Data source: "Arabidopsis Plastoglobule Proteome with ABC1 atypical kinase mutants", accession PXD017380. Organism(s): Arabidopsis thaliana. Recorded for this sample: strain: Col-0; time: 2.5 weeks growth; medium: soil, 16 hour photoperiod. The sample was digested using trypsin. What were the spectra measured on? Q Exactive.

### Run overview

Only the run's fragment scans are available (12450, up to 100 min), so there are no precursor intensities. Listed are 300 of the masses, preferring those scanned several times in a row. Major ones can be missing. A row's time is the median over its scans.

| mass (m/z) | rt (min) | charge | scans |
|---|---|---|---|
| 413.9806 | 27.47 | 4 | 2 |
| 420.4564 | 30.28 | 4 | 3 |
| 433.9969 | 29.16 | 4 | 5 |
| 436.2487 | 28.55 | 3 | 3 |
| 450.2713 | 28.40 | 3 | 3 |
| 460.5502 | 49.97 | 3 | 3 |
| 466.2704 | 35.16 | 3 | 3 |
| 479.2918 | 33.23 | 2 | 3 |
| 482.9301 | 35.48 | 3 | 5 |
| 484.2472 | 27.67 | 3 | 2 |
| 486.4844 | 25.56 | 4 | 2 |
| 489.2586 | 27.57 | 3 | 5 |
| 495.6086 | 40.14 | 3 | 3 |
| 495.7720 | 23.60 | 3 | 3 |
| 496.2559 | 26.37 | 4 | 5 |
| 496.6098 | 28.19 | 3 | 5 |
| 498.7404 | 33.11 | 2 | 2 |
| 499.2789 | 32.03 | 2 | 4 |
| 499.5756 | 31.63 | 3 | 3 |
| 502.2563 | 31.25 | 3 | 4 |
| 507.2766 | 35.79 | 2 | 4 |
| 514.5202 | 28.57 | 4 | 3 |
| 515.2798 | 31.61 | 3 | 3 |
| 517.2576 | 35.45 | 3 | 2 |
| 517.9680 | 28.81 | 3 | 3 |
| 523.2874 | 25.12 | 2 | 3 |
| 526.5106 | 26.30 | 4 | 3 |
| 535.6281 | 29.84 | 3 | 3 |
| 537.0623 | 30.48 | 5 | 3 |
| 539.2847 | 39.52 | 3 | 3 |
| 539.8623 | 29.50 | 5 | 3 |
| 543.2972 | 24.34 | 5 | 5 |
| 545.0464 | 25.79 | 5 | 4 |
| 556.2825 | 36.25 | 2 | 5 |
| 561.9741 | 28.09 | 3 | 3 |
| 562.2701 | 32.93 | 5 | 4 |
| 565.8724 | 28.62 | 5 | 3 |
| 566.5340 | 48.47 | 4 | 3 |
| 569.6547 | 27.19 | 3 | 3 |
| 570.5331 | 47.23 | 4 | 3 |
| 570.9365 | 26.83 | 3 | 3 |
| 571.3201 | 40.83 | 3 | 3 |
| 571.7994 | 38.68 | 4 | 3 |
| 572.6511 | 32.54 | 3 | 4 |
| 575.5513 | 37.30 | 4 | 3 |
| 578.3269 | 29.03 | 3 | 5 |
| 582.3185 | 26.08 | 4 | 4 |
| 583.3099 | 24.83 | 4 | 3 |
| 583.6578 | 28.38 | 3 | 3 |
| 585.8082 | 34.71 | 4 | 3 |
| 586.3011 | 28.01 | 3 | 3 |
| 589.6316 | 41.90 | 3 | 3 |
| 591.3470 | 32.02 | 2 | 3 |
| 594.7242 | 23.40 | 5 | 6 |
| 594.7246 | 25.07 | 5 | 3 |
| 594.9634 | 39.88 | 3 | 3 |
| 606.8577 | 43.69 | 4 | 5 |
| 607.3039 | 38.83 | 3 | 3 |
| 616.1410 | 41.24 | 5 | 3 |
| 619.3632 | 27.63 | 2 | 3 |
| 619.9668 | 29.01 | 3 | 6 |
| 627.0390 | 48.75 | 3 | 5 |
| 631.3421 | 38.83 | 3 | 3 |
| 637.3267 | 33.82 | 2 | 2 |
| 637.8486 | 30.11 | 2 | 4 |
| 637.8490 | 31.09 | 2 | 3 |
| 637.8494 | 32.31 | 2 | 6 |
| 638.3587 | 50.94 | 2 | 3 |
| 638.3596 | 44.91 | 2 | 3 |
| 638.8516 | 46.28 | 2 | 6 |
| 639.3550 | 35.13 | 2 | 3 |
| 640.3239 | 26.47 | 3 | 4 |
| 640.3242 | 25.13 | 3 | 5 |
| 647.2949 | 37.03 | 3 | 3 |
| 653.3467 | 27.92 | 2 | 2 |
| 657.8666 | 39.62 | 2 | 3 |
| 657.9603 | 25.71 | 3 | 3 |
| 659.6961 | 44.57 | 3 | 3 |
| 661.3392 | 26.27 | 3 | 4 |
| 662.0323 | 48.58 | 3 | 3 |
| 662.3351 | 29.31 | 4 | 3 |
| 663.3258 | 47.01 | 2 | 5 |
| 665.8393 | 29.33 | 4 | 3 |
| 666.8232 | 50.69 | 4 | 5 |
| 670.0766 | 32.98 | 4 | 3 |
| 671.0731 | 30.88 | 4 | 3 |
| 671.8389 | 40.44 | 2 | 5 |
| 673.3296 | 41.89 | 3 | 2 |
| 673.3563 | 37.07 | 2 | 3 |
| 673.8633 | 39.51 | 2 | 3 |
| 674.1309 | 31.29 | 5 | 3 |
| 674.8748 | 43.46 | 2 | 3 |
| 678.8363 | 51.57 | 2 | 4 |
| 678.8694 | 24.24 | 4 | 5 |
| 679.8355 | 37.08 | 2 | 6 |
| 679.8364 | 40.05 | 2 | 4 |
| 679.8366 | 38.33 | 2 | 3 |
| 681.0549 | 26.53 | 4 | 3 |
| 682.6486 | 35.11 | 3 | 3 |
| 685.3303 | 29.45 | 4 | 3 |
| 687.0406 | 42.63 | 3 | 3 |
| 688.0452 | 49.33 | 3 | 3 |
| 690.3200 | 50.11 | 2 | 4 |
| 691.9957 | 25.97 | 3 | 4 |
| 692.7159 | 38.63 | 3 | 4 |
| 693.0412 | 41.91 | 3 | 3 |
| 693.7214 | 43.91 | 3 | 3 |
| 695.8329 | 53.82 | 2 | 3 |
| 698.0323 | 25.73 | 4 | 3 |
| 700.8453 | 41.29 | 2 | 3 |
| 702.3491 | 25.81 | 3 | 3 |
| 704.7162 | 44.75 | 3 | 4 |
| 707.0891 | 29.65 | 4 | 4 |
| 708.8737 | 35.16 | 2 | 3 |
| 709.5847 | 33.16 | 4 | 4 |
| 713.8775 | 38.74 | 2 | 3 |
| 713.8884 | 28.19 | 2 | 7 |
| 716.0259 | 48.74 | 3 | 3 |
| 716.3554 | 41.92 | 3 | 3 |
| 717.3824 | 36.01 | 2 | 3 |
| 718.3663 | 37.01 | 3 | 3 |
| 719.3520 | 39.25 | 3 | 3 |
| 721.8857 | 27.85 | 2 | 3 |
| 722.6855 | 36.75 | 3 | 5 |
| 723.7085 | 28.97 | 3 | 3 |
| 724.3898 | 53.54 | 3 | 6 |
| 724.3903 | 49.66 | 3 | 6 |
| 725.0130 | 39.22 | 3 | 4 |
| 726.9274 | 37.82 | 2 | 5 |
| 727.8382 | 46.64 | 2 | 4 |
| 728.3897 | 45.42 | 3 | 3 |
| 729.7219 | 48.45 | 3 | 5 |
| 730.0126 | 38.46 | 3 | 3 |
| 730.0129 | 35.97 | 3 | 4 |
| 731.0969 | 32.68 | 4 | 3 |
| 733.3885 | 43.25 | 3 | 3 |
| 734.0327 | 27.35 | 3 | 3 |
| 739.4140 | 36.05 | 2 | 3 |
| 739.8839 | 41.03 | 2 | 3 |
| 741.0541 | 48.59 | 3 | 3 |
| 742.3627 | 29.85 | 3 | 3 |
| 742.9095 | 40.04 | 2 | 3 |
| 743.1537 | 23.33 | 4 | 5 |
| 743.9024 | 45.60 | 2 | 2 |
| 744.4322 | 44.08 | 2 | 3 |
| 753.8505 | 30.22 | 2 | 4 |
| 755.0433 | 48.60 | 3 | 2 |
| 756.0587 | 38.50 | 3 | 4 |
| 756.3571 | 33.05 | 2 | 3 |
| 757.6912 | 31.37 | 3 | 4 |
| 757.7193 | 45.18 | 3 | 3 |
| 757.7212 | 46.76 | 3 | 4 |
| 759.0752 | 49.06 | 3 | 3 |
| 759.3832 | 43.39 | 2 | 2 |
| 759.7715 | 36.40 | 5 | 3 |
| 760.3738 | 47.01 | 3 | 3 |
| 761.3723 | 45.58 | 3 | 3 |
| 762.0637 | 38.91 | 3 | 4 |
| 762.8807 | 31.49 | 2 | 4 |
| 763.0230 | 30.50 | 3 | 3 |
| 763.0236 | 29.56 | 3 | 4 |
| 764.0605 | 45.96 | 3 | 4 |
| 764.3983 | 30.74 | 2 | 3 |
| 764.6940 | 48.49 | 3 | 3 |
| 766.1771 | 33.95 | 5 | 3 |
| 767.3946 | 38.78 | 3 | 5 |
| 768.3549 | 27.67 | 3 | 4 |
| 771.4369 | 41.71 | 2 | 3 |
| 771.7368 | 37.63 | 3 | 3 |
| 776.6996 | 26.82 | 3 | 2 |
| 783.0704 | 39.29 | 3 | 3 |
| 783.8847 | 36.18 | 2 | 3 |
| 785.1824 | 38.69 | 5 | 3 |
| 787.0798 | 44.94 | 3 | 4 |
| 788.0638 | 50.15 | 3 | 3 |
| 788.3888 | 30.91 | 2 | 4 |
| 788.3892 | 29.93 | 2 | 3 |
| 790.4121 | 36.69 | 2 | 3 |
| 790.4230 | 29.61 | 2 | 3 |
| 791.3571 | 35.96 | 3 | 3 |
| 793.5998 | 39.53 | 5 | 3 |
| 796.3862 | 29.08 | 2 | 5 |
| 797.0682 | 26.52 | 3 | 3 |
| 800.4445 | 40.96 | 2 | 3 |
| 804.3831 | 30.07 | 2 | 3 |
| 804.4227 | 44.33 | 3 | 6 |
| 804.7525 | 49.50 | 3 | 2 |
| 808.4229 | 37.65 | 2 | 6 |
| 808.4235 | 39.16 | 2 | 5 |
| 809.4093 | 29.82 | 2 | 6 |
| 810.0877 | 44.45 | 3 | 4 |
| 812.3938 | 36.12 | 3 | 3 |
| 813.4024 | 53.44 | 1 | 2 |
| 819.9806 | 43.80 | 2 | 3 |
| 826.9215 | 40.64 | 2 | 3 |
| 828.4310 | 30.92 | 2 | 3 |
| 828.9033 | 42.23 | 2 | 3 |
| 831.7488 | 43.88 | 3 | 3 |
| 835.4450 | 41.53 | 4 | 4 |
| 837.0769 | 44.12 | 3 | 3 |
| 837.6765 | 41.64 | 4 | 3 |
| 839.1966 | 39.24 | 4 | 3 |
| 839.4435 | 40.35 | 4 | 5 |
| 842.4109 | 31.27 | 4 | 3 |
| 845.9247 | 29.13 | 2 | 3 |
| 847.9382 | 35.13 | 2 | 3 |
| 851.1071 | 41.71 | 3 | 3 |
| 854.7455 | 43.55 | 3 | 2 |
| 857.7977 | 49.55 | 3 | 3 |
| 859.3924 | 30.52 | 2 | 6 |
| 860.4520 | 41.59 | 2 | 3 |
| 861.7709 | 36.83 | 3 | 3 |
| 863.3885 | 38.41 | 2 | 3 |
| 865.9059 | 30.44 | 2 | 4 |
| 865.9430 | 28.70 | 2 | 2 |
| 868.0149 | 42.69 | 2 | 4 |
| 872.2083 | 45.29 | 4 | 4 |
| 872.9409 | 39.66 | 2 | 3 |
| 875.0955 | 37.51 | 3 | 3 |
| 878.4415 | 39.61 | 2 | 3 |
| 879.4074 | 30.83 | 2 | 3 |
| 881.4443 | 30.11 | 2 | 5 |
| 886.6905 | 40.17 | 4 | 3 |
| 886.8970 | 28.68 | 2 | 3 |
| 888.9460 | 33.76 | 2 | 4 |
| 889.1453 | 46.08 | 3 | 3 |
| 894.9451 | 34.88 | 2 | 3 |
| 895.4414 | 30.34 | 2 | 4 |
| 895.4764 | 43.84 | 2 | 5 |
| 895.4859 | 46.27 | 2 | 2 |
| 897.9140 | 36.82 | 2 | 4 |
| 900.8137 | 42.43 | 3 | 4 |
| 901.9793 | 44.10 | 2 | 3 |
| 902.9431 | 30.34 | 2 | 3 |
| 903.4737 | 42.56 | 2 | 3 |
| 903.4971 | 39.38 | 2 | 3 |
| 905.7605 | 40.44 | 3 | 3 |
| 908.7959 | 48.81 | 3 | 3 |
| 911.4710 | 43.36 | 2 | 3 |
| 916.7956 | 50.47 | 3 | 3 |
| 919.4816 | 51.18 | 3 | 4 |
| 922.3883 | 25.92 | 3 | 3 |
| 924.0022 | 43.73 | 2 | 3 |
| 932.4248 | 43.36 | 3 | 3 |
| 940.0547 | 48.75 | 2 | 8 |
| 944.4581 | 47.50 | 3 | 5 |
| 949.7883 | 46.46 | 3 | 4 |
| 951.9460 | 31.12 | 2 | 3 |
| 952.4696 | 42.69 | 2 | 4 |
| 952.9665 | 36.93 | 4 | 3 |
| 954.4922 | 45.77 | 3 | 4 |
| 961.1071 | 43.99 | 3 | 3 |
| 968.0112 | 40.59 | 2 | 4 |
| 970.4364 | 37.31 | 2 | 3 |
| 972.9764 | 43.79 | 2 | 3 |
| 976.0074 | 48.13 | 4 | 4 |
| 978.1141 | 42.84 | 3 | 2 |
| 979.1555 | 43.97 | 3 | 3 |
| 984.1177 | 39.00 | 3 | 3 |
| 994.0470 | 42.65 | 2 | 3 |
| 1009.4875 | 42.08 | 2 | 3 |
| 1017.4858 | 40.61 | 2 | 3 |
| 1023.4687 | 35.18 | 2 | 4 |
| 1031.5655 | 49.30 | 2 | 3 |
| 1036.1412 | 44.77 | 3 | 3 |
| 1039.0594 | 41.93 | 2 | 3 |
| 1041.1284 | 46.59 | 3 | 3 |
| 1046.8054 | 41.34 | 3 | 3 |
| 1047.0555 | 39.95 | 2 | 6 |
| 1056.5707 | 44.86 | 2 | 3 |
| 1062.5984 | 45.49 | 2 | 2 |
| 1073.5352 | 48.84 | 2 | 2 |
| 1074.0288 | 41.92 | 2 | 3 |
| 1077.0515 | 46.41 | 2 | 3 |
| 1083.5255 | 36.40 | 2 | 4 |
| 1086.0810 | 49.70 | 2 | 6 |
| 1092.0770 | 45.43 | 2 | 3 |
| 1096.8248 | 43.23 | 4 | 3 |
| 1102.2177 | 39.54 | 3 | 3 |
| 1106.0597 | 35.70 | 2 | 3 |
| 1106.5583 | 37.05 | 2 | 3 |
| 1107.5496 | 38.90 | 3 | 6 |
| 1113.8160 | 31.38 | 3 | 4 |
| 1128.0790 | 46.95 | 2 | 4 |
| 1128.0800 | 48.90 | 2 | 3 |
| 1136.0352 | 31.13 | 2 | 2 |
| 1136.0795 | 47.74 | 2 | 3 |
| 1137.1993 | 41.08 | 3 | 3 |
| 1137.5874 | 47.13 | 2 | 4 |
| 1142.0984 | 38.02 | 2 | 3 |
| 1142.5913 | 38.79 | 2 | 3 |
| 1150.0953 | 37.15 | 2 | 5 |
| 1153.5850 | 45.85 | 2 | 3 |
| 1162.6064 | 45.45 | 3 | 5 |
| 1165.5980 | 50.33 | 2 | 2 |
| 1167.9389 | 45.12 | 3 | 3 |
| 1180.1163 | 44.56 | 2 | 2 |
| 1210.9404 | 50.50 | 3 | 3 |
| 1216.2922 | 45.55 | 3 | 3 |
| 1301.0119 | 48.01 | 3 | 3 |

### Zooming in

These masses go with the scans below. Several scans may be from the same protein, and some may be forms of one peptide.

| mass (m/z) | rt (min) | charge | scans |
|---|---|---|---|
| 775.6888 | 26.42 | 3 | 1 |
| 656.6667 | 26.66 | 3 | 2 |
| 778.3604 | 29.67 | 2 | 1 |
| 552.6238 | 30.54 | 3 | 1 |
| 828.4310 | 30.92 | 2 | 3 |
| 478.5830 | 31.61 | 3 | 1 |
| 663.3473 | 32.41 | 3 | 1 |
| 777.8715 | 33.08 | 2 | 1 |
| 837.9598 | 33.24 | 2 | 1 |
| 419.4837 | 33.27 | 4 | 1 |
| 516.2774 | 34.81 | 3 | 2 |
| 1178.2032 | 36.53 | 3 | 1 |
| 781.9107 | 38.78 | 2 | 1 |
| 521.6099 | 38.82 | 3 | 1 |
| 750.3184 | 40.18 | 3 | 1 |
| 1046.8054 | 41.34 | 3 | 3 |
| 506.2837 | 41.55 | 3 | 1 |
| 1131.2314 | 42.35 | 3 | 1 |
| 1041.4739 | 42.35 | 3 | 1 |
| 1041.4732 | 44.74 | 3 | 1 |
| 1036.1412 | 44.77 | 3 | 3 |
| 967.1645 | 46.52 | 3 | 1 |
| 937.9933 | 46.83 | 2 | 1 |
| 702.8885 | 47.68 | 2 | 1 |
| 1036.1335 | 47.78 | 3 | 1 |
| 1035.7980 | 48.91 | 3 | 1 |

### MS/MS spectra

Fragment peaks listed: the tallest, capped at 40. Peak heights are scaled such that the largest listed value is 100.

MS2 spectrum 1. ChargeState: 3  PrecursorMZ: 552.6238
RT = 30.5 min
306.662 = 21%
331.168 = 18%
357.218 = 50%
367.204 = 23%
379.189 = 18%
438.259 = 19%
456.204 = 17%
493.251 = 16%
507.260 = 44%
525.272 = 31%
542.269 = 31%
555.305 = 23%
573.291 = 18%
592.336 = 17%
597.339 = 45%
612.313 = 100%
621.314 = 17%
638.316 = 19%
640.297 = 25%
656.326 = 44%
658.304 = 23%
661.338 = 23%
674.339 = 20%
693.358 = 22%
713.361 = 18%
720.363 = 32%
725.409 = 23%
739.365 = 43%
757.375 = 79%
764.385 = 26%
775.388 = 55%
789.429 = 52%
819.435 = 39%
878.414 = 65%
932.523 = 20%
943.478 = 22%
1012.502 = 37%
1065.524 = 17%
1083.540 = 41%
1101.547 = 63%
Leading candidate: VPSSTTTTPASAPTPAAV
Assignment confidence: very likely, 90%
Lower-ranked matches: none
Protein: ATP-dependent zinc metalloprotease FTSH 2, chloroplastic (FTSH2, O80860)
Explained peaks: 357.218 = y4 | 525.272 = int. PASAPT | 573.291 = b6 | 656.326 = b7-H2O | 674.339 = b7 | 757.375 = b8-H2O | 775.388 = b8 | 943.478 = b10 | 1012.502 = b11-H2O | 1083.540 = b12-H2O | 1101.547 = b12

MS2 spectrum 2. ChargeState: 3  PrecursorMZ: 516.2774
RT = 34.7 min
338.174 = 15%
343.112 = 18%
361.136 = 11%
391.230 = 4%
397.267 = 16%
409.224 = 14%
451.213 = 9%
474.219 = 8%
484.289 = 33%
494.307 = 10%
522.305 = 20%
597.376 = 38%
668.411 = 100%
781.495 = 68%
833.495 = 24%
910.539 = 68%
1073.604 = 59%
Leading candidate: LSDSAYEIALSHIK
Assignment confidence: very likely, 90%
Lower-ranked matches: none
Protein: ATP-dependent zinc metalloprotease FTSH 2, chloroplastic (FTSH2, O80860)
Explained peaks: 361.136 = int. SDSA | 474.219 = b5 | 484.289 = y4 | 597.376 = y5 | 668.411 = y6 | 781.495 = y7 | 910.539 = y8 | 1073.604 = y9

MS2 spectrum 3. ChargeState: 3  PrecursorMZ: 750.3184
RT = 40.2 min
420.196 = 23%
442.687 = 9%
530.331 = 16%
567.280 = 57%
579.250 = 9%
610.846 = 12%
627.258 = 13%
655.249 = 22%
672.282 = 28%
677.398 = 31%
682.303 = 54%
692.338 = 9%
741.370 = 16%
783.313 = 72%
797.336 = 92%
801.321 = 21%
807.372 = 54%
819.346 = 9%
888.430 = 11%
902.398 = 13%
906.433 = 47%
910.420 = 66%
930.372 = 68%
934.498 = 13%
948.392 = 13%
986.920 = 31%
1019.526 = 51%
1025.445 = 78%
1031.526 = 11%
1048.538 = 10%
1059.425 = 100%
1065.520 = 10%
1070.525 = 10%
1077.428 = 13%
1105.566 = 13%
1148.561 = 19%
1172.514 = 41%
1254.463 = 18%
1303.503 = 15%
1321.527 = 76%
Leading candidate: EFGSDHQFEFDLDDFGESK
Assignment confidence: near certain, 99%
Lower-ranked matches: none
Protein: UDP-N-acetylmuramoyl-L-alanyl-D-glutamate--2,6-diaminopimelate ligase MurE homolog, chloroplastic (MURE, F4I3P9)
Explained peaks: 567.280 = y5 | 655.249 = b6-H2O | 682.303 = y6 | 783.313 = b7-H2O | 797.336 = y7 | 801.321 = b7 | 910.420 = y8 | 930.372 = b8-H2O | 948.392 = b8 | 986.920 = y17++ | 1025.445 = y9 | 1059.425 = b9-H2O | 1077.428 = b9 | 1172.514 = y10 | 1321.527 = b11-H2O

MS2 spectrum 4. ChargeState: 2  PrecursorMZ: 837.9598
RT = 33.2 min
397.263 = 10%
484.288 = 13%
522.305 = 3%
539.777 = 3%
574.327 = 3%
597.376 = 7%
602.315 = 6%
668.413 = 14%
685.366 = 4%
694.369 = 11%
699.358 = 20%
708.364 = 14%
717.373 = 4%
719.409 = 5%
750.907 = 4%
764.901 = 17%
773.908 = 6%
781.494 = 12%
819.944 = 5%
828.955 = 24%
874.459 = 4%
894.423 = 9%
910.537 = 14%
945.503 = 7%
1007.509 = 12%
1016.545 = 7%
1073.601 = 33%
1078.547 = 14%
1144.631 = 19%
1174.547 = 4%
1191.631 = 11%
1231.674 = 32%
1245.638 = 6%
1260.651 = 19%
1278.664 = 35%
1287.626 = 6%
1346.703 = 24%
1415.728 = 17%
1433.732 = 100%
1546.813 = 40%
Against scan 2, this peptide measures about 128.09 Da heavier. Shared peaks include scan 2's y4, y5, y6, y7, y8 and y9. Moved by the same mass: scan 2's b5 to 602.315 (b6 here).
Leading candidate: KLSDSAYEIALSHIK
Assignment confidence: near certain, 99%
Lower-ranked matches: none
Protein: ATP-dependent zinc metalloprotease FTSH 2, chloroplastic (FTSH2, O80860)
Explained peaks: 397.263 = y3 | 484.288 = y4 | 539.777 = b10++ | 597.376 = y5 | 602.315 = b6 | 668.413 = y6 | 699.358 = b13-H2O++ | 708.364 = b13++ | 717.373 = y13++ | 764.901 = b14++ | 773.908 = y14++ | 781.494 = y7 | 828.955 = p-H2O++ | 894.423 = b8 | 910.537 = y8 | 1007.509 = b9 | 1073.601 = y9 | 1078.547 = b10 | 1144.631 = y10 | 1191.631 = b11 | 1231.674 = y11 | 1260.651 = b12-H2O | 1278.664 = b12 | 1346.703 = y12 | 1415.728 = b13 | 1433.732 = y13 | 1546.813 = y14

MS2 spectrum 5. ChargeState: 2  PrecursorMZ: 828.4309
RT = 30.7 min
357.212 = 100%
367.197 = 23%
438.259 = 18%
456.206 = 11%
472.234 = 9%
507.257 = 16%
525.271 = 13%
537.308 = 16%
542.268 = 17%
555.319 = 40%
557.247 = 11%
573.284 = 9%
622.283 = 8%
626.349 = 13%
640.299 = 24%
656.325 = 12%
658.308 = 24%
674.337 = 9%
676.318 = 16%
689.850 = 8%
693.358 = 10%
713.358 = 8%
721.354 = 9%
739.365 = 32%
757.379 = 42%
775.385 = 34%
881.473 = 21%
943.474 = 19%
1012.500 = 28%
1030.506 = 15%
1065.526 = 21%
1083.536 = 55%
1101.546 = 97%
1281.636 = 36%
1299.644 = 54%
Same neutral mass as scan 1, in a different charge state and at about the same time. Shared peaks include scan 1's b6, b7, b8, b10, b12 and y4.
Leading candidate: VPSSTTTTPASAPTPAAV
Assignment confidence: very likely, 90%
Lower-ranked matches: none
Protein: ATP-dependent zinc metalloprotease FTSH 2, chloroplastic (FTSH2, O80860)
Explained peaks: 357.212 = y4 | 367.197 = int. APTP | 472.234 = b5 | 525.271 = int. PASAPT | 537.308 = y6-H2O | 555.319 = y6 | 573.284 = b6 | 626.349 = y7 | 656.325 = b7-H2O | 674.337 = b7 | 757.379 = b8-H2O | 775.385 = b8 | 881.473 = y10 | 943.474 = b10 | 1012.500 = b11-H2O | 1030.506 = b11 | 1083.536 = b12-H2O | 1101.546 = b12 | 1281.636 = b14-H2O | 1299.644 = b14

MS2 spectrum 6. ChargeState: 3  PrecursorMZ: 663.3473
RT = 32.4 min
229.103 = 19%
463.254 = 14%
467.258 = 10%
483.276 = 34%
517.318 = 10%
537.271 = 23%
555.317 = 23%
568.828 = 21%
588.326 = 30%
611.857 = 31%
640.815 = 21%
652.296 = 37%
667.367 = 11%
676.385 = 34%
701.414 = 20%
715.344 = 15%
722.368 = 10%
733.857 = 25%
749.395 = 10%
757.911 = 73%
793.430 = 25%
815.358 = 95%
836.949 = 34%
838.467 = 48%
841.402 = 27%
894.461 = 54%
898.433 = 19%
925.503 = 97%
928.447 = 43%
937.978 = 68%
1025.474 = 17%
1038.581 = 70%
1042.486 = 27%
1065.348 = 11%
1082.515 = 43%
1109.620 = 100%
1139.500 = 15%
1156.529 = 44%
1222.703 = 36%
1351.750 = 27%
Compared with scan 2, this peptide measures about 441.21 Da heavier. Shifted by that mass: that scan's y4 to 925.503 (y7 here), y5 to 1038.581 (y8 here), y6 to 1109.620 (y9 here), y7 to 1222.703 (y10 here), y8 to 1351.750 (y11 here).
Leading candidate: LSDSAYEIALSHIK[Carbamidomethyl]NNR
Assignment confidence: likely, 70%
Lower-ranked matches: anything else, long shot, 30%
Protein: ATP-dependent zinc metalloprotease FTSH 2, chloroplastic (FTSH2, O80860), if the peptide is right
Explained peaks: 463.254 = y7++ | 555.317 = y9++ | 588.326 = y4 | 611.857 = y10++ | 667.367 = y11-H2O++ | 676.385 = y11++ | 701.414 = y5 | 749.395 = y12-NH3++ | 757.911 = y12++ | 793.430 = b14++ | 836.949 = y14++ | 838.467 = y6 | 894.461 = y15++ | 925.503 = y7 | 937.978 = y16++ | 1038.581 = y8 | 1109.620 = y9 | 1222.703 = y10 | 1351.750 = y11

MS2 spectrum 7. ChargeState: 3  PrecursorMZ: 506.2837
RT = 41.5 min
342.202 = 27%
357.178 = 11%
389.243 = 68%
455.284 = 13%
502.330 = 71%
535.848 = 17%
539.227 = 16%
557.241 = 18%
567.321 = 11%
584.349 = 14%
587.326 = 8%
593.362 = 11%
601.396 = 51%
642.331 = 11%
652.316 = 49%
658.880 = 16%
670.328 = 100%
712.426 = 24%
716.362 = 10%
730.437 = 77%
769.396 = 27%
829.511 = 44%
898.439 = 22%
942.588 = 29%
Leading candidate: EAMDKLVEVLLEK
Assignment confidence: near certain, 99%
Lower-ranked matches: none
Protein: ATP-dependent zinc metalloprotease FTSH 2, chloroplastic (FTSH2, O80860)
Explained peaks: 342.202 = int. LVE | 389.243 = y3 | 502.330 = y4 | 535.848 = y9++ | 557.241 = b5-H2O | 584.349 = y10-H2O++ | 593.362 = y10++ | 601.396 = y5 | 658.880 = y11++ | 670.328 = b6-H2O | 712.426 = y6-H2O | 730.437 = y6 | 769.396 = b7-H2O | 829.511 = y7 | 898.439 = b8-H2O | 942.588 = y8

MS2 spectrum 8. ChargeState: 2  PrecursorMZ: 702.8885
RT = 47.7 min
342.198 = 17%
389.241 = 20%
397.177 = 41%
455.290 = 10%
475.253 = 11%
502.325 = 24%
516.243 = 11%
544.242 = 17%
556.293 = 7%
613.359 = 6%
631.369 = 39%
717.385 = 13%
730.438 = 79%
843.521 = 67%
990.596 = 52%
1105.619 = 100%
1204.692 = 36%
Leading candidate: EAVDFLVELLEK
Assignment confidence: near certain, 99%
Lower-ranked matches: none
Protein: Pentatricopeptide repeat-containing protein At3g53700, chloroplastic (MEE40, Q9LFF1)
Explained peaks: 389.241 = y3 | 397.177 = b4-H2O | 455.290 = int. LVEL | 502.325 = y4 | 544.242 = b5-H2O | 613.359 = y5-H2O | 631.369 = y5 | 730.438 = y6 | 843.521 = y7 | 990.596 = y8 | 1105.619 = y9 | 1204.692 = y10

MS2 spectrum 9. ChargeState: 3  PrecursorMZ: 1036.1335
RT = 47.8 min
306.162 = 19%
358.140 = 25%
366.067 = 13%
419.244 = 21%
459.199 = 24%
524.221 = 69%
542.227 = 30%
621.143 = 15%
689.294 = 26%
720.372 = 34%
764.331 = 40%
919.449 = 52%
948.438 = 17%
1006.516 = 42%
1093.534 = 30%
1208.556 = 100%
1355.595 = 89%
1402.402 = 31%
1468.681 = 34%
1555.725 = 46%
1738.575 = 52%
Leading candidate: QMVTTFGMSDIGPWSLM[Oxidation]DSSAQSDVIMR
Assignment confidence: very likely, 90%
Lower-ranked matches: none
Protein: ATP-dependent zinc metalloprotease FTSH 2, chloroplastic (FTSH2, O80860)
Explained peaks: 306.162 = y2 | 419.244 = y3 | 720.372 = y6 | 948.438 = y17++ | 1006.516 = y9 | 1093.534 = y10 | 1208.556 = y11 | 1355.595 = y12 | 1468.681 = y13 | 1555.725 = y14

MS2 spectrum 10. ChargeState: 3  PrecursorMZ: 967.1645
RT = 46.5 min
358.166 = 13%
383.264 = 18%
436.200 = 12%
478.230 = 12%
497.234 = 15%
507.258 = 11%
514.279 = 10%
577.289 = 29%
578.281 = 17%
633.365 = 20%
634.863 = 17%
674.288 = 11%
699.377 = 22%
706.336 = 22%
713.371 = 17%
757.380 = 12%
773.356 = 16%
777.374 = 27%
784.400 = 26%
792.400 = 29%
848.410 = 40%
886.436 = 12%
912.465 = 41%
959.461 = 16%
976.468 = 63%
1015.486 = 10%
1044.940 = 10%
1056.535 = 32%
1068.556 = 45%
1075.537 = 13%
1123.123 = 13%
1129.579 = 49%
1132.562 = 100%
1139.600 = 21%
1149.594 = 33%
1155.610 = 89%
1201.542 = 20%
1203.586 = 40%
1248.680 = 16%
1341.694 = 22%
Leading candidate: ILGVPTSEC[Carbamidomethyl]VVIEDALAGVQAAQAANM[Oxidation]R
Assignment confidence: very likely, 90%
Lower-ranked matches: none
Protein: Protein SUPPRESSOR OF QUENCHING 1, chloroplastic (SOQ1, Q8VZ10)
Explained peaks: 358.166 = int. IED | 383.264 = b4 | 436.200 = y3 | 514.279 = y5-CH4SO | 578.281 = y5 | 674.288 = int. PTSEC[Carbamidomethyl]V | 706.336 = y6 | 713.371 = y7-CH4SO | 777.374 = y7 | 848.410 = y8 | 912.465 = y9-CH4SO | 976.468 = y9 | 1056.535 = b10 | 1068.556 = y11-CH4SO | 1075.537 = y10 | 1132.562 = y11 | 1139.600 = y12-CH4SO | 1155.610 = b11 | 1203.586 = y12

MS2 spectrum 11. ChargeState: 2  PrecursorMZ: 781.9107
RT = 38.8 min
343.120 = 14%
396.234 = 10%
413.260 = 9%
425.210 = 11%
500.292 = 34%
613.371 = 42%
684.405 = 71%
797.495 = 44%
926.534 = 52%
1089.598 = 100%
Leading candidate: LSDSAYEIALSH[Oxidation]IK
Assignment confidence: long shot, 35%
Lower-ranked matches: anything else, likely, 65%
Protein: ATP-dependent zinc metalloprotease FTSH 2, chloroplastic (FTSH2, O80860), if the peptide is right
Explained peaks: 413.260 = y3 | 500.292 = y4 | 613.371 = y5 | 684.405 = y6 | 797.495 = y7 | 926.534 = y8 | 1089.598 = y9

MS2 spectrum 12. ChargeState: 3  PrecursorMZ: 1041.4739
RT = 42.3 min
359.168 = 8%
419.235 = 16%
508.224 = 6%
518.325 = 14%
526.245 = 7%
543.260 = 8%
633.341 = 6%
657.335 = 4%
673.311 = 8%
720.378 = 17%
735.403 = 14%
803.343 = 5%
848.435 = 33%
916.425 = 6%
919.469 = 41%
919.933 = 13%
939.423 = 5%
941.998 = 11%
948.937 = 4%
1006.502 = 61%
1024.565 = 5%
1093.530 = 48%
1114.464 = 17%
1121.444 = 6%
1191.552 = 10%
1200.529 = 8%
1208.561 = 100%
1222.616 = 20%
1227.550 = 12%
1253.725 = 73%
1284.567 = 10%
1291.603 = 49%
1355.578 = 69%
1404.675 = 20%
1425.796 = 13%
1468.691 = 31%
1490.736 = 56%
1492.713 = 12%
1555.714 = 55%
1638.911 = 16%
Compared with scan 9, this peptide measures about 16.02 Da heavier. The peaks in common include scan 9's y3, y6, y9, y10, y11, y12, y13 and y14.
Leading candidate: QMVTTFGM[Oxidation]SDIGPWSLM[Oxidation]DSSAQSDVIMR
Assignment confidence: very likely, 90%
Lower-ranked matches: QM[Oxidation]VTTFGMSDIGPWSLM[Oxidation]DSSAQSDVIMR, long shot, 10%
Too few site-determining ions to place the modification firmly.
Protein: ATP-dependent zinc metalloprotease FTSH 2, chloroplastic (FTSH2, O80860)
Explained peaks (top candidate): 359.168 = b3 | 419.235 = y3 | 543.260 = b5-H2O | 633.341 = y5 | 720.378 = y6 | 848.435 = y7 | 919.469 = y8 | 919.933 = y16++ | 939.423 = y17-H2O++ | 1006.502 = y9 | 1093.530 = y10 | 1114.464 = b10 | 1191.552 = y11-NH3 | 1208.561 = y11 | 1227.550 = b11 | 1284.567 = b12 | 1291.603 = y12-CH4SO | 1355.578 = y12 | 1404.675 = y13-CH4SO | 1468.691 = y13 | 1555.714 = y14

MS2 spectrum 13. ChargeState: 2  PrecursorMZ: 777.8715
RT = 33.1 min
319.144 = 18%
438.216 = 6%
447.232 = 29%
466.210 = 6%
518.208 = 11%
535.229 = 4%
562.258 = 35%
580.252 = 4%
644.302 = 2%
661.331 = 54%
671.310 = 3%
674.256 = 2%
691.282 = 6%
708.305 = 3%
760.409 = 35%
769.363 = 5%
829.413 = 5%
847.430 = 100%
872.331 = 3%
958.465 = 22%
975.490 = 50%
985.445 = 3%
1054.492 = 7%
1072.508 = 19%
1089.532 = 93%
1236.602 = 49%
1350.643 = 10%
Leading candidate: IFGM[Oxidation]DQTEANTRR
Assignment confidence: long shot, 35%
Lower-ranked matches: anything else, likely, 65%
Protein: Putative cysteine-rich receptor-like protein kinase 20 (CRK20, O65479) (or a close relative), if the peptide is right
Explained peaks: 580.252 = b5 | 644.302 = b6-CH4SO | 691.282 = b6-NH3 | 708.305 = b6 | 769.363 = p-NH3++ | 829.413 = y7-H2O | 847.430 = y7 | 958.465 = y8-NH3 | 975.490 = y8 | 1072.508 = y9-H2O

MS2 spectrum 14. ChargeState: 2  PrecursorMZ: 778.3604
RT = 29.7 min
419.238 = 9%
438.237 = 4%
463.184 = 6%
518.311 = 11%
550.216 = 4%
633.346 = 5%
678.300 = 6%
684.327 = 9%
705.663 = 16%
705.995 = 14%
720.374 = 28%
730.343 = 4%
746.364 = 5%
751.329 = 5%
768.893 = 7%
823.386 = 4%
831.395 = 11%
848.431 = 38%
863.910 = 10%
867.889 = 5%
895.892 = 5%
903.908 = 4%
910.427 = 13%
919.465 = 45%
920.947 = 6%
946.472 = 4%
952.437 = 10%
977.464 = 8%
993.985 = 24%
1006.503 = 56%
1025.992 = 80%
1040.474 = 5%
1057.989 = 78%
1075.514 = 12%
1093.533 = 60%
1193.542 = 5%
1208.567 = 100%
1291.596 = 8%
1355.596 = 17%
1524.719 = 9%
Against scan 9, this peptide measures about 1550.67 Da lighter. Shared peaks include scan 9's y3, y6, y9, y10, y11 and y12.
Leading candidate: SLM[Oxidation]DSSAQSDVIMR
Assignment confidence: near certain, 99%
Lower-ranked matches: none
Protein: ATP-dependent zinc metalloprotease FTSH 2, chloroplastic (FTSH2, O80860)
Explained peaks: 419.238 = y3 | 463.184 = b4 | 518.311 = y4 | 550.216 = b5 | 633.346 = y5 | 678.300 = y12++ | 720.374 = y6 | 746.364 = p-CH4SO++ | 831.395 = y7-NH3 | 848.431 = y7 | 919.465 = y8 | 1006.503 = y9 | 1075.514 = y10-H2O | 1093.533 = y10 | 1208.567 = y11 | 1291.596 = y12-CH4SO | 1355.596 = y12

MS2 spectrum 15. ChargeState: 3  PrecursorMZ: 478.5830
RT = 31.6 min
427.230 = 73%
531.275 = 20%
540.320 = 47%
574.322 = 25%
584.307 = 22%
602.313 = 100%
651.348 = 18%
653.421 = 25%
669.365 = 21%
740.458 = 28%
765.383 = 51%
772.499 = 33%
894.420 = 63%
Compared with scan 4, the neutral mass is about 241.18 Da lighter. Recurring here: that scan's b6 and b8. Shifted by that mass: that scan's y6 to 427.230 (y4 here), y7 to 540.320 (y5 here), y8 to 669.365 (y6 here).
Leading candidate: KLSDSAYEIALSH
Assignment confidence: very likely, 90%
Lower-ranked matches: none
Protein: ATP-dependent zinc metalloprotease FTSH 2, chloroplastic (FTSH2, O80860)
Explained peaks: 427.230 = y4 | 531.275 = b5 | 540.320 = y5 | 574.322 = a6 | 584.307 = b6-H2O | 602.313 = b6 | 651.348 = y6-H2O | 669.365 = y6 | 765.383 = b7 | 894.420 = b8

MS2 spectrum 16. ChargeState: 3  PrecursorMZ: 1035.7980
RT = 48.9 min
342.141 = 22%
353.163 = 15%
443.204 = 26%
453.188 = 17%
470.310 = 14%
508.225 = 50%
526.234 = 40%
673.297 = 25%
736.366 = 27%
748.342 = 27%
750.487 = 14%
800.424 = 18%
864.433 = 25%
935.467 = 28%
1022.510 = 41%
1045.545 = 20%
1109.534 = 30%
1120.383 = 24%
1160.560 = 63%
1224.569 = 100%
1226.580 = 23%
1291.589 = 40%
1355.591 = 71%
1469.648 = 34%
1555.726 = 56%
Leading candidate: [Gln->pyro-Glu]-QMVTTFGM[Oxidation]SDIGPWSLMDSSAQSDVIM[Oxidation]R
Assignment confidence: very likely, 90%
Lower-ranked matches: none
Protein: ATP-dependent zinc metalloprotease FTSH 2, chloroplastic (FTSH2, O80860)
Explained peaks: 443.204 = b4 | 453.188 = int. TFGM[Oxidation] | 470.310 = y4-CH4SO | 526.234 = b5-H2O | 673.297 = b6-H2O | 736.366 = y6 | 748.342 = b7 | 864.433 = y7 | 935.467 = y8 | 1022.510 = y9 | 1045.545 = y10-CH4SO | 1109.534 = y10 | 1160.560 = y11-CH4SO | 1224.569 = y11 | 1355.591 = y12 | 1555.726 = y14

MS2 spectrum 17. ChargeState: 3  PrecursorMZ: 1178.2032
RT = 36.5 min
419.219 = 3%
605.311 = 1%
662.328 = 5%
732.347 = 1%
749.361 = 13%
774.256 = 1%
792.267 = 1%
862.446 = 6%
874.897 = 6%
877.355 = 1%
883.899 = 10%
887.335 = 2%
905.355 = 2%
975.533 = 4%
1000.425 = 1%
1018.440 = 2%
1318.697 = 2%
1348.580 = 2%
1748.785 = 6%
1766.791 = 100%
Leading candidate: AMKEIVNC[Carbamidomethyl]SEQEIYAMLVEC[Carbamidomethyl]NMNADEAITR
Assignment confidence: toss-up, 40%
Lower-ranked matches: QYFVSSDVGGGKMQWYAFHEEPAGGADAPNGMK via the M+1 peak, long shot, 10%; anything else, toss-up, 50%
The evidence is split between these peptides.
Protein: Serine/Threonine-kinase, putative (DUF1296) (MPL12.18, A0A1P8BEK3), if the peptide is right
Explained peaks (top candidate): 874.897 = b15-H2O++ | 883.899 = b15++ | 1748.785 = b15-H2O | 1766.791 = b15

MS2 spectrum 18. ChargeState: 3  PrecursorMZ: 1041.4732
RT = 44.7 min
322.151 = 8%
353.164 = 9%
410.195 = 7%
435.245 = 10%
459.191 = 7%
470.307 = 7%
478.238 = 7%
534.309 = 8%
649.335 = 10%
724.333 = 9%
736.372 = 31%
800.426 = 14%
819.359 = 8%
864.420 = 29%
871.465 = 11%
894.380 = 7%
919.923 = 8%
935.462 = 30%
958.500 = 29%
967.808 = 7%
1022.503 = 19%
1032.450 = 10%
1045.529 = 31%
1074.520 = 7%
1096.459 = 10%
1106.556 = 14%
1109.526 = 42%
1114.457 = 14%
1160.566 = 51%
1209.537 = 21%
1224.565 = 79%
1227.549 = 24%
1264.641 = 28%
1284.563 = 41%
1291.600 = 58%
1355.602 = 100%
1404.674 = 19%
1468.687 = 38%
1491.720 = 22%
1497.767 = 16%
Same precursor as scan 12, but 2 min later. A modification may sit on another residue here, which would move the fragments between the two sites. Recurring here: that scan's b10, b11, b12, y12, y13 and y16++.
Leading candidate: QM[Oxidation]VTTFGMSDIGPWSLMDSSAQSDVIM[Oxidation]R
Assignment confidence: very likely, 95%
Lower-ranked matches: none
Protein: ATP-dependent zinc metalloprotease FTSH 2, chloroplastic (FTSH2, O80860)
Explained peaks: 322.151 = y2 | 435.245 = y3 | 459.191 = b4-NH3 | 470.307 = y4-CH4SO | 534.309 = y4 | 649.335 = y5 | 724.333 = b6 | 736.372 = y6 | 800.426 = y7-CH4SO | 864.420 = y7 | 871.465 = y8-CH4SO | 894.380 = b8-H2O | 919.923 = y16++ | 935.462 = y8 | 958.500 = y9-CH4SO | 1022.503 = y9 | 1045.529 = y10-CH4SO | 1096.459 = b10-H2O | 1109.526 = y10 | 1114.457 = b10 | 1209.537 = b11-H2O | 1224.565 = y11 | 1227.549 = b11 | 1284.563 = b12 | 1291.600 = y12-CH4SO | 1355.602 = y12 | 1404.674 = y13-CH4SO | 1468.687 = y13 | 1491.720 = y14-CH4SO

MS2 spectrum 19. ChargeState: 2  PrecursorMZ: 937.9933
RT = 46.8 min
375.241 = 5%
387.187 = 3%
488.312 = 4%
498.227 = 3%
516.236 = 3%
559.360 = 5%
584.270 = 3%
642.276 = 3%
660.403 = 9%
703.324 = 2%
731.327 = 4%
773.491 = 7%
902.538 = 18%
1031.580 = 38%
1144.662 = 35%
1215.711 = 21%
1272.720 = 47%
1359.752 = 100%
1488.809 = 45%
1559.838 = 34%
Leading candidate: ESVAESGALEEITALLSR
Assignment confidence: very likely, 90%
Lower-ranked matches: none
Protein: phosphoglucomutase (alpha-D-glucose-1,6-bisphosphate-dependent) (AT9943_LOCUS2029, A0A7G2DSK9)
Explained peaks: 375.241 = y3 | 387.187 = b4 | 488.312 = y4 | 498.227 = b5-H2O | 516.236 = b5 | 559.360 = y5 | 642.276 = b7-H2O | 660.403 = y6 | 731.327 = b8 | 773.491 = y7 | 902.538 = y8 | 1031.580 = y9 | 1144.662 = y10 | 1215.711 = y11 | 1272.720 = y12 | 1359.752 = y13 | 1488.809 = y14 | 1559.838 = y15

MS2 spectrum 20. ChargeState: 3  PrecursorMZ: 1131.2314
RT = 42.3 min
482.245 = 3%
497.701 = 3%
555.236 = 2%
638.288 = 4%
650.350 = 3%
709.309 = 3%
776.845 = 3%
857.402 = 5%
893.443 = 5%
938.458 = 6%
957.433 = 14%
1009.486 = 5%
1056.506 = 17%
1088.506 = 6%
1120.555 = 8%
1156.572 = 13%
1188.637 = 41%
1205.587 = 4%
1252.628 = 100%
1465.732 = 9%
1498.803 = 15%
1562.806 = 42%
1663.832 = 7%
Leading candidate: VVNIDDPNAAFFVQQGNPNVPVVTFAM[Oxidation]ENTK
Assignment confidence: very likely, 90%
Lower-ranked matches: none
Protein: UDP-N-acetylmuramoyl-L-alanyl-D-glutamate--2,6-diaminopimelate ligase MurE homolog, chloroplastic (MURE, F4I3P9)
Explained peaks: 638.288 = y5 | 709.309 = y6 | 893.443 = y8-CH4SO | 938.458 = b9 | 957.433 = y8 | 1009.486 = b10 | 1056.506 = y9 | 1156.572 = b11 | 1252.628 = y11 | 1465.732 = y13 | 1498.803 = y14-CH4SO | 1562.806 = y14

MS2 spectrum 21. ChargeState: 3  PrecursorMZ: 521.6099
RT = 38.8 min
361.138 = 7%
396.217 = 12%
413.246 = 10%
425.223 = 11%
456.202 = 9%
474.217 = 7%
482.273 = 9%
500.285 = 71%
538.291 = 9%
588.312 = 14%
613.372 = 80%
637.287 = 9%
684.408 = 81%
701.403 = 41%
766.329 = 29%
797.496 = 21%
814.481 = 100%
Against scan 2, this peptide measures about 16.00 Da heavier. Recurring here: that scan's b5. Shifted by that mass: that scan's y4 to 500.285, y5 to 613.372, y6 to 684.408, y7 to 797.496.
Leading candidate: LSDSAYEIALSH[Oxidation]IK
Assignment confidence: toss-up, 55%
Lower-ranked matches: anything else, toss-up, 45%
Protein: ATP-dependent zinc metalloprotease FTSH 2, chloroplastic (FTSH2, O80860), if the peptide is right
Explained peaks: 361.138 = int. SDSA | 413.246 = y3 | 474.217 = b5 | 482.273 = y4-H2O | 500.285 = y4 | 613.372 = y5 | 637.287 = b6 | 684.408 = y6 | 766.329 = b7 | 797.496 = y7

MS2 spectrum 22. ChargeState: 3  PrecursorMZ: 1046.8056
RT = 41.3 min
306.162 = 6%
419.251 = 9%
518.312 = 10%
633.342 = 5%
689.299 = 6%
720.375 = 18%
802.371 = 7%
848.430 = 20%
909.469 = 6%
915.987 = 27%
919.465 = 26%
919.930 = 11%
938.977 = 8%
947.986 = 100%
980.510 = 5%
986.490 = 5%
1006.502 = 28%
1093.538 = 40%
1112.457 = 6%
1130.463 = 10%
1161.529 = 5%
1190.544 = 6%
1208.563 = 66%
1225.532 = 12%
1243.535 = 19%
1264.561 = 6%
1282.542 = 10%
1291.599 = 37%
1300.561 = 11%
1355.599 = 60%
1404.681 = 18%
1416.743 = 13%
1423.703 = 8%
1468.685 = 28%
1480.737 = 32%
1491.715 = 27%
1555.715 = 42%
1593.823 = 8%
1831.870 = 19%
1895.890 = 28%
Leading candidate: QMVTTFGM[Dioxidation]SDIGPWSLM[Oxidation]DSSAQSDVIMR
Assignment confidence: toss-up, 45%
Lower-ranked matches: QM[Dioxidation]VTTFGMSDIGPWSLM[Oxidation]DSSAQSDVIMR, long shot, 35%; anything else, long shot, 20%
Too few site-determining ions to place the modification firmly.
Protein: ATP-dependent zinc metalloprotease FTSH 2, chloroplastic (FTSH2, O80860)
Explained peaks (top candidate): 306.162 = y2 | 419.251 = y3 | 518.312 = y4 | 633.342 = y5 | 720.375 = y6 | 848.430 = y7 | 919.465 = y8 | 919.930 = y16++ | 1006.502 = y9 | 1093.538 = y10 | 1112.457 = b10-H2O | 1130.463 = b10 | 1190.544 = y11-H2O | 1208.563 = y11 | 1225.532 = b11-H2O | 1243.535 = b11 | 1282.542 = b12-H2O | 1291.599 = y12-CH4SO | 1300.561 = b12 | 1355.599 = y12 | 1404.681 = y13-CH4SO | 1468.685 = y13 | 1491.715 = y14-CH4SO | 1555.715 = y14 | 1831.870 = y17-CH4SO | 1895.890 = y17

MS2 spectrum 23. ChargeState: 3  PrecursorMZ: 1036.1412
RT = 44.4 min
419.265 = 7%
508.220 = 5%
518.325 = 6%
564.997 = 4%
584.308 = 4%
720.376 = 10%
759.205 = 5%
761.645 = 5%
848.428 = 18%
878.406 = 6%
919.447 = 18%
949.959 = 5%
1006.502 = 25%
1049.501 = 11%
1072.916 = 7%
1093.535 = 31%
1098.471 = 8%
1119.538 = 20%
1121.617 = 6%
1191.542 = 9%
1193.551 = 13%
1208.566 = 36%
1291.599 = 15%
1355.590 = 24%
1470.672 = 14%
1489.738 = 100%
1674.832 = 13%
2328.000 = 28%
Same precursor as scan 9, but 3 min earlier. Shared peaks include that scan's y6, y9, y10, y11 and y12.
Leading candidate: QMVTTFGMSDIGPWSLM[Oxidation]DSSAQSDVIMR
Assignment confidence: very likely, 90%
Lower-ranked matches: none
Protein: ATP-dependent zinc metalloprotease FTSH 2, chloroplastic (FTSH2, O80860)
Explained peaks: 720.376 = y6 | 848.428 = y7 | 878.406 = b8-H2O | 1006.502 = y9 | 1093.535 = y10 | 1098.471 = b10 | 1191.542 = y11-NH3 | 1193.551 = b11-H2O | 1208.566 = y11 | 1291.599 = y12-CH4SO | 1355.590 = y12

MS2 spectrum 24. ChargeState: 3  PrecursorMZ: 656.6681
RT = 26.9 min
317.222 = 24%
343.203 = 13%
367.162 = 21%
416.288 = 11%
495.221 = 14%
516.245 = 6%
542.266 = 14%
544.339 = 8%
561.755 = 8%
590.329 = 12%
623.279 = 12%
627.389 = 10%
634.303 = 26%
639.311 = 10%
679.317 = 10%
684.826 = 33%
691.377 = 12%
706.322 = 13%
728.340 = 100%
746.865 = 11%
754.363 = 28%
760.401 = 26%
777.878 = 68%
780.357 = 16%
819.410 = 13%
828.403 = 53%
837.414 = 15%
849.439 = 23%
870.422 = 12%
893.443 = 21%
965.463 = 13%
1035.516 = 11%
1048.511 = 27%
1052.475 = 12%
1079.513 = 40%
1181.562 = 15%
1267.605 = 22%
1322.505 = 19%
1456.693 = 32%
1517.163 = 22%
Leading candidate: KSQVFSTAADNQM[Oxidation]QVGIK
Assignment confidence: very likely, 90%
Lower-ranked matches: none
Protein: Heat shock 70 kDa protein 9, mitochondrial (HSP70-9, Q8GUM2)
Explained peaks: 317.222 = y3 | 416.288 = y4 | 516.245 = y9-NH3++ | 544.339 = y5 | 590.329 = b5 | 639.311 = b12++ | 691.377 = y6 | 754.363 = y14-H2O++ | 760.401 = b7-H2O | 849.439 = b8 | 1035.516 = b10 | 1048.511 = y9

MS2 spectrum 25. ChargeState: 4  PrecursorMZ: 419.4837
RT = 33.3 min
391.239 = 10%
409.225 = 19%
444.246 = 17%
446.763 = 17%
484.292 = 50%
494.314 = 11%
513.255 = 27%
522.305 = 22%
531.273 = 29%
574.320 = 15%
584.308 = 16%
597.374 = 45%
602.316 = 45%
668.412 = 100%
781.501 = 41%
The same neutral mass as scan 4, in a different charge state and at about the same time. The peaks in common include scan 4's b6, y4, y5, y6 and y7.
Leading candidate: KLSDSAYEIALSHIK
Assignment confidence: near certain, 99%
Lower-ranked matches: none
Protein: ATP-dependent zinc metalloprotease FTSH 2, chloroplastic (FTSH2, O80860)
Explained peaks: 444.246 = b4 | 446.763 = y8-H2O++ | 484.292 = y4 | 531.273 = b5 | 574.320 = a6 | 584.308 = b6-H2O | 597.374 = y5 | 602.316 = b6 | 668.412 = y6 | 781.501 = y7

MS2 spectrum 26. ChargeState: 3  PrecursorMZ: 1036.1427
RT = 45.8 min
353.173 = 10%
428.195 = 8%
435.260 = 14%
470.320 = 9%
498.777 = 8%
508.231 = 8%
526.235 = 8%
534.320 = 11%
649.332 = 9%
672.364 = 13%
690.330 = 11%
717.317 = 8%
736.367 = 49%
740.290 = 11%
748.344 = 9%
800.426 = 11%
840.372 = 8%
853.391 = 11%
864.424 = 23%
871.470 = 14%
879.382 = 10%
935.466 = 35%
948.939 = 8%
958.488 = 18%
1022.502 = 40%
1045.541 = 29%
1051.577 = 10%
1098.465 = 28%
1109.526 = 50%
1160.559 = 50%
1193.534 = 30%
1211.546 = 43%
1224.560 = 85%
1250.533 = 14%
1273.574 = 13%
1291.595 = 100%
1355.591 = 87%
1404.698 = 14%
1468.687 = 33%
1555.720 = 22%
The same precursor as scan 9, but 2 min earlier. A modification may sit on another residue here, which would move the fragments between the two sites. The peaks in common include that scan's y12, y13 and y14.
Leading candidate: QMVTTFGMSDIGPWSLMDSSAQSDVIM[Oxidation]R
Assignment confidence: very likely, 90%
Lower-ranked matches: none
Protein: ATP-dependent zinc metalloprotease FTSH 2, chloroplastic (FTSH2, O80860)
Explained peaks: 428.195 = int. GPWS | 649.332 = y5 | 672.364 = y6-CH4SO | 690.330 = b6-H2O | 736.367 = y6 | 748.344 = b7-NH3 | 800.426 = y7-CH4SO | 864.424 = y7 | 871.470 = y8-CH4SO | 879.382 = b8-NH3 | 935.466 = y8 | 1022.502 = y9 | 1098.465 = b10 | 1109.526 = y10 | 1160.559 = y11-CH4SO | 1193.534 = b11-H2O | 1211.546 = b11 | 1224.560 = y11 | 1273.574 = y23++ | 1291.595 = y12-CH4SO | 1355.591 = y12 | 1468.687 = y13 | 1555.720 = y14

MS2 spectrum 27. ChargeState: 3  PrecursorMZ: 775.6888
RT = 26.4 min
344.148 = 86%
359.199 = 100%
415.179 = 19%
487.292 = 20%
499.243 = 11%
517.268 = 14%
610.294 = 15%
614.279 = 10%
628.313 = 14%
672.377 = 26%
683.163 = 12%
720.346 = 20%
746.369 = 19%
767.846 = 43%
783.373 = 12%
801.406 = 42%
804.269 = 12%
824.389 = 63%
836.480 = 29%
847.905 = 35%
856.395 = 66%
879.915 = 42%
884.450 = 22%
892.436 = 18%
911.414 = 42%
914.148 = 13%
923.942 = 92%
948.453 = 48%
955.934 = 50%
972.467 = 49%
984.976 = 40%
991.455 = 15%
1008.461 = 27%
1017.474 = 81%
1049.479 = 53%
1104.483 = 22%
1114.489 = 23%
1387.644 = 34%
Leading candidate: VEDAAQLM[Dioxidation]DQMIM[Oxidation]EGQKPDK
Assignment confidence: long shot, 25%
Lower-ranked matches: VEDAAQLMDQM[Dioxidation]IM[Oxidation]EGQKPDK, long shot, 15%; anything else, toss-up, 60%
Too few site-determining ions to place the modification firmly.
Protein: Pentatricopeptide repeat-containing protein At3g53700, chloroplastic (MEE40, Q9LFF1), if the peptide is right
Explained peaks (top candidate): 344.148 = b3 | 359.199 = y3 | 415.179 = b4 | 487.292 = y4 | 614.279 = b6 | 672.377 = y6 | 801.406 = y7 | 856.395 = y14++ | 884.450 = y8-CH4SO | 911.414 = y15-H2O++ | 923.942 = y16-CH4SO++ | 948.453 = y8 | 955.934 = y16++ | 991.455 = y17++ | 1104.483 = y19-H2O++

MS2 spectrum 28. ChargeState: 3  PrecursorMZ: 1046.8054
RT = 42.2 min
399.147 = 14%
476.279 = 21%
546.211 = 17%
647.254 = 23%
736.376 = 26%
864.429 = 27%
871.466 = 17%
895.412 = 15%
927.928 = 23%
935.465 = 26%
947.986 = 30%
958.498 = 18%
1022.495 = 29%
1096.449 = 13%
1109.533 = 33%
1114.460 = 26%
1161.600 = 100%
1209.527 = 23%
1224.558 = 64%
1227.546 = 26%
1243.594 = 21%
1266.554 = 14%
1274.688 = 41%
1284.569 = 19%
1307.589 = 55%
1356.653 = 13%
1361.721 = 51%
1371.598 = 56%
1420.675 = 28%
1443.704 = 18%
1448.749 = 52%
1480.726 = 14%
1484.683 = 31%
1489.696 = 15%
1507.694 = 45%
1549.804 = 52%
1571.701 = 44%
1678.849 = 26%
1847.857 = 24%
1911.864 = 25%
Leading candidate: QMVTTFGM[Oxidation]SDIGPWSLM[Dioxidation]DSSAQSDVIMR
Assignment confidence: long shot, 15%
Lower-ranked matches: QM[Oxidation]VTTFGMSDIGPWSLM[Dioxidation]DSSAQSDVIMR, long shot, 10%; QM[Oxidation]VTTFGMSDIGPWSLMDSSAQSDVIM[Dioxidation]R, long shot, 10%; anything else, likely, 65%
Too few site-determining ions to place the modification firmly.
Protein: ATP-dependent zinc metalloprotease FTSH 2, chloroplastic (FTSH2, O80860), if the peptide is right
Explained peaks (top candidate): 927.928 = y16++ | 1096.449 = b10-H2O | 1114.460 = b10 | 1209.527 = b11-H2O | 1227.546 = b11 | 1266.554 = b12-H2O | 1284.569 = b12 | 1371.598 = y12 | 1484.683 = y13 | 1571.701 = y14 | 1911.864 = y17

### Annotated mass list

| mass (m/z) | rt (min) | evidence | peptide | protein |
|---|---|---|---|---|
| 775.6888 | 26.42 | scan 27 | VEDAAQLM[Dioxidation]DQMIM[Oxidation]EGQKPDK (only a guess) | MEE40, if the peptide is right |
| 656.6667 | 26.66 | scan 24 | KSQVFSTAADNQM[Oxidation]QVGIK | HSP70-9 |
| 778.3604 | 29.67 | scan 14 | SLM[Oxidation]DSSAQSDVIMR | FTSH2 |
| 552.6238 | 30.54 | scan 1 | VPSSTTTTPASAPTPAAV | FTSH2 |
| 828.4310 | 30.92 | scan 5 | VPSSTTTTPASAPTPAAV | FTSH2 |
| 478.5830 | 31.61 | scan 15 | KLSDSAYEIALSH | FTSH2 |
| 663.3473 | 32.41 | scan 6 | LSDSAYEIALSHIK[Carbamidomethyl]NNR (uncertain) | FTSH2, if the peptide is right |
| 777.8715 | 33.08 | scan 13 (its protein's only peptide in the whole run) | IFGM[Oxidation]DQTEANTRR (only a guess) | CRK20 (or a close relative), if the peptide is right (rests on one peptide) |
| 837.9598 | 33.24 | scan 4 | KLSDSAYEIALSHIK | FTSH2 |
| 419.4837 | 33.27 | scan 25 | KLSDSAYEIALSHIK | FTSH2 |
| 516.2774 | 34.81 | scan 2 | LSDSAYEIALSHIK | FTSH2 |
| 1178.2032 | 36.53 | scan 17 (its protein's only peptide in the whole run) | AMKEIVNC[Carbamidomethyl]SEQEIYAMLVEC[Carbamidomethyl]NMNADEAITR (only a guess) | MPL12.18, if the peptide is right (rests on one peptide) |
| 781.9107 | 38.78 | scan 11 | LSDSAYEIALSH[Oxidation]IK (only a guess) | FTSH2, if the peptide is right |
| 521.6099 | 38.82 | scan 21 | LSDSAYEIALSH[Oxidation]IK (uncertain) | FTSH2, if the peptide is right |
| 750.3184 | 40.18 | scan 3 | EFGSDHQFEFDLDDFGESK | MURE |
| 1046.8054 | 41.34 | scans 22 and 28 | QMVTTFGM[Dioxidation]SDIGPWSLM[Oxidation]DSSAQSDVIMR (site uncertain) | FTSH2 |
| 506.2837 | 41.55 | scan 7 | EAMDKLVEVLLEK | FTSH2 |
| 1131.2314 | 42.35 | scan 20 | VVNIDDPNAAFFVQQGNPNVPVVTFAM[Oxidation]ENTK | MURE |
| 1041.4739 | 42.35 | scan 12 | QMVTTFGM[Oxidation]SDIGPWSLM[Oxidation]DSSAQSDVIMR (site uncertain) | FTSH2 |
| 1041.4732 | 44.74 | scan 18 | QM[Oxidation]VTTFGMSDIGPWSLMDSSAQSDVIM[Oxidation]R | FTSH2 |
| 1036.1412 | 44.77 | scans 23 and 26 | QMVTTFGMSDIGPWSLMDSSAQSDVIM[Oxidation]R | FTSH2 |
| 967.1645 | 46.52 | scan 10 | ILGVPTSEC[Carbamidomethyl]VVIEDALAGVQAAQAANM[Oxidation]R | SOQ1 |
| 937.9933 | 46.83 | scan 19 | ESVAESGALEEITALLSR | phosphoglucomutase (alpha-D-glucose-1,6-bisphosphate-dependent) (A0A7G2DSK9) |
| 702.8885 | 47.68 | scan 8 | EAVDFLVELLEK | MEE40 |
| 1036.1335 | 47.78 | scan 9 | QMVTTFGMSDIGPWSLM[Oxidation]DSSAQSDVIMR | FTSH2 |
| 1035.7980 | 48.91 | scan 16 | [Gln->pyro-Glu]-QMVTTFGM[Oxidation]SDIGPWSLMDSSAQSDVIM[Oxidation]R | FTSH2 |

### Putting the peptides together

- Scans 1, 2, 4, 5, 7, 9, 12, 14, 15, 16, 18, 22, 23, 25 and 26: 7 peptides of ATP-dependent zinc metalloprotease FTSH 2, chloroplastic (FTSH2, O80860). These scans cover residues 576-603, 624-638, 642-654 and 678-695 of its 695 residues. Scans 6, 11, 21 and 28 may belong here too.
- Scans 3 and 20: 2 peptides of UDP-N-acetylmuramoyl-L-alanyl-D-glutamate--2,6-diaminopimelate ligase MurE homolog, chloroplastic (MURE, F4I3P9). These scans cover residues 213-231 and 479-509 of its 772 residues.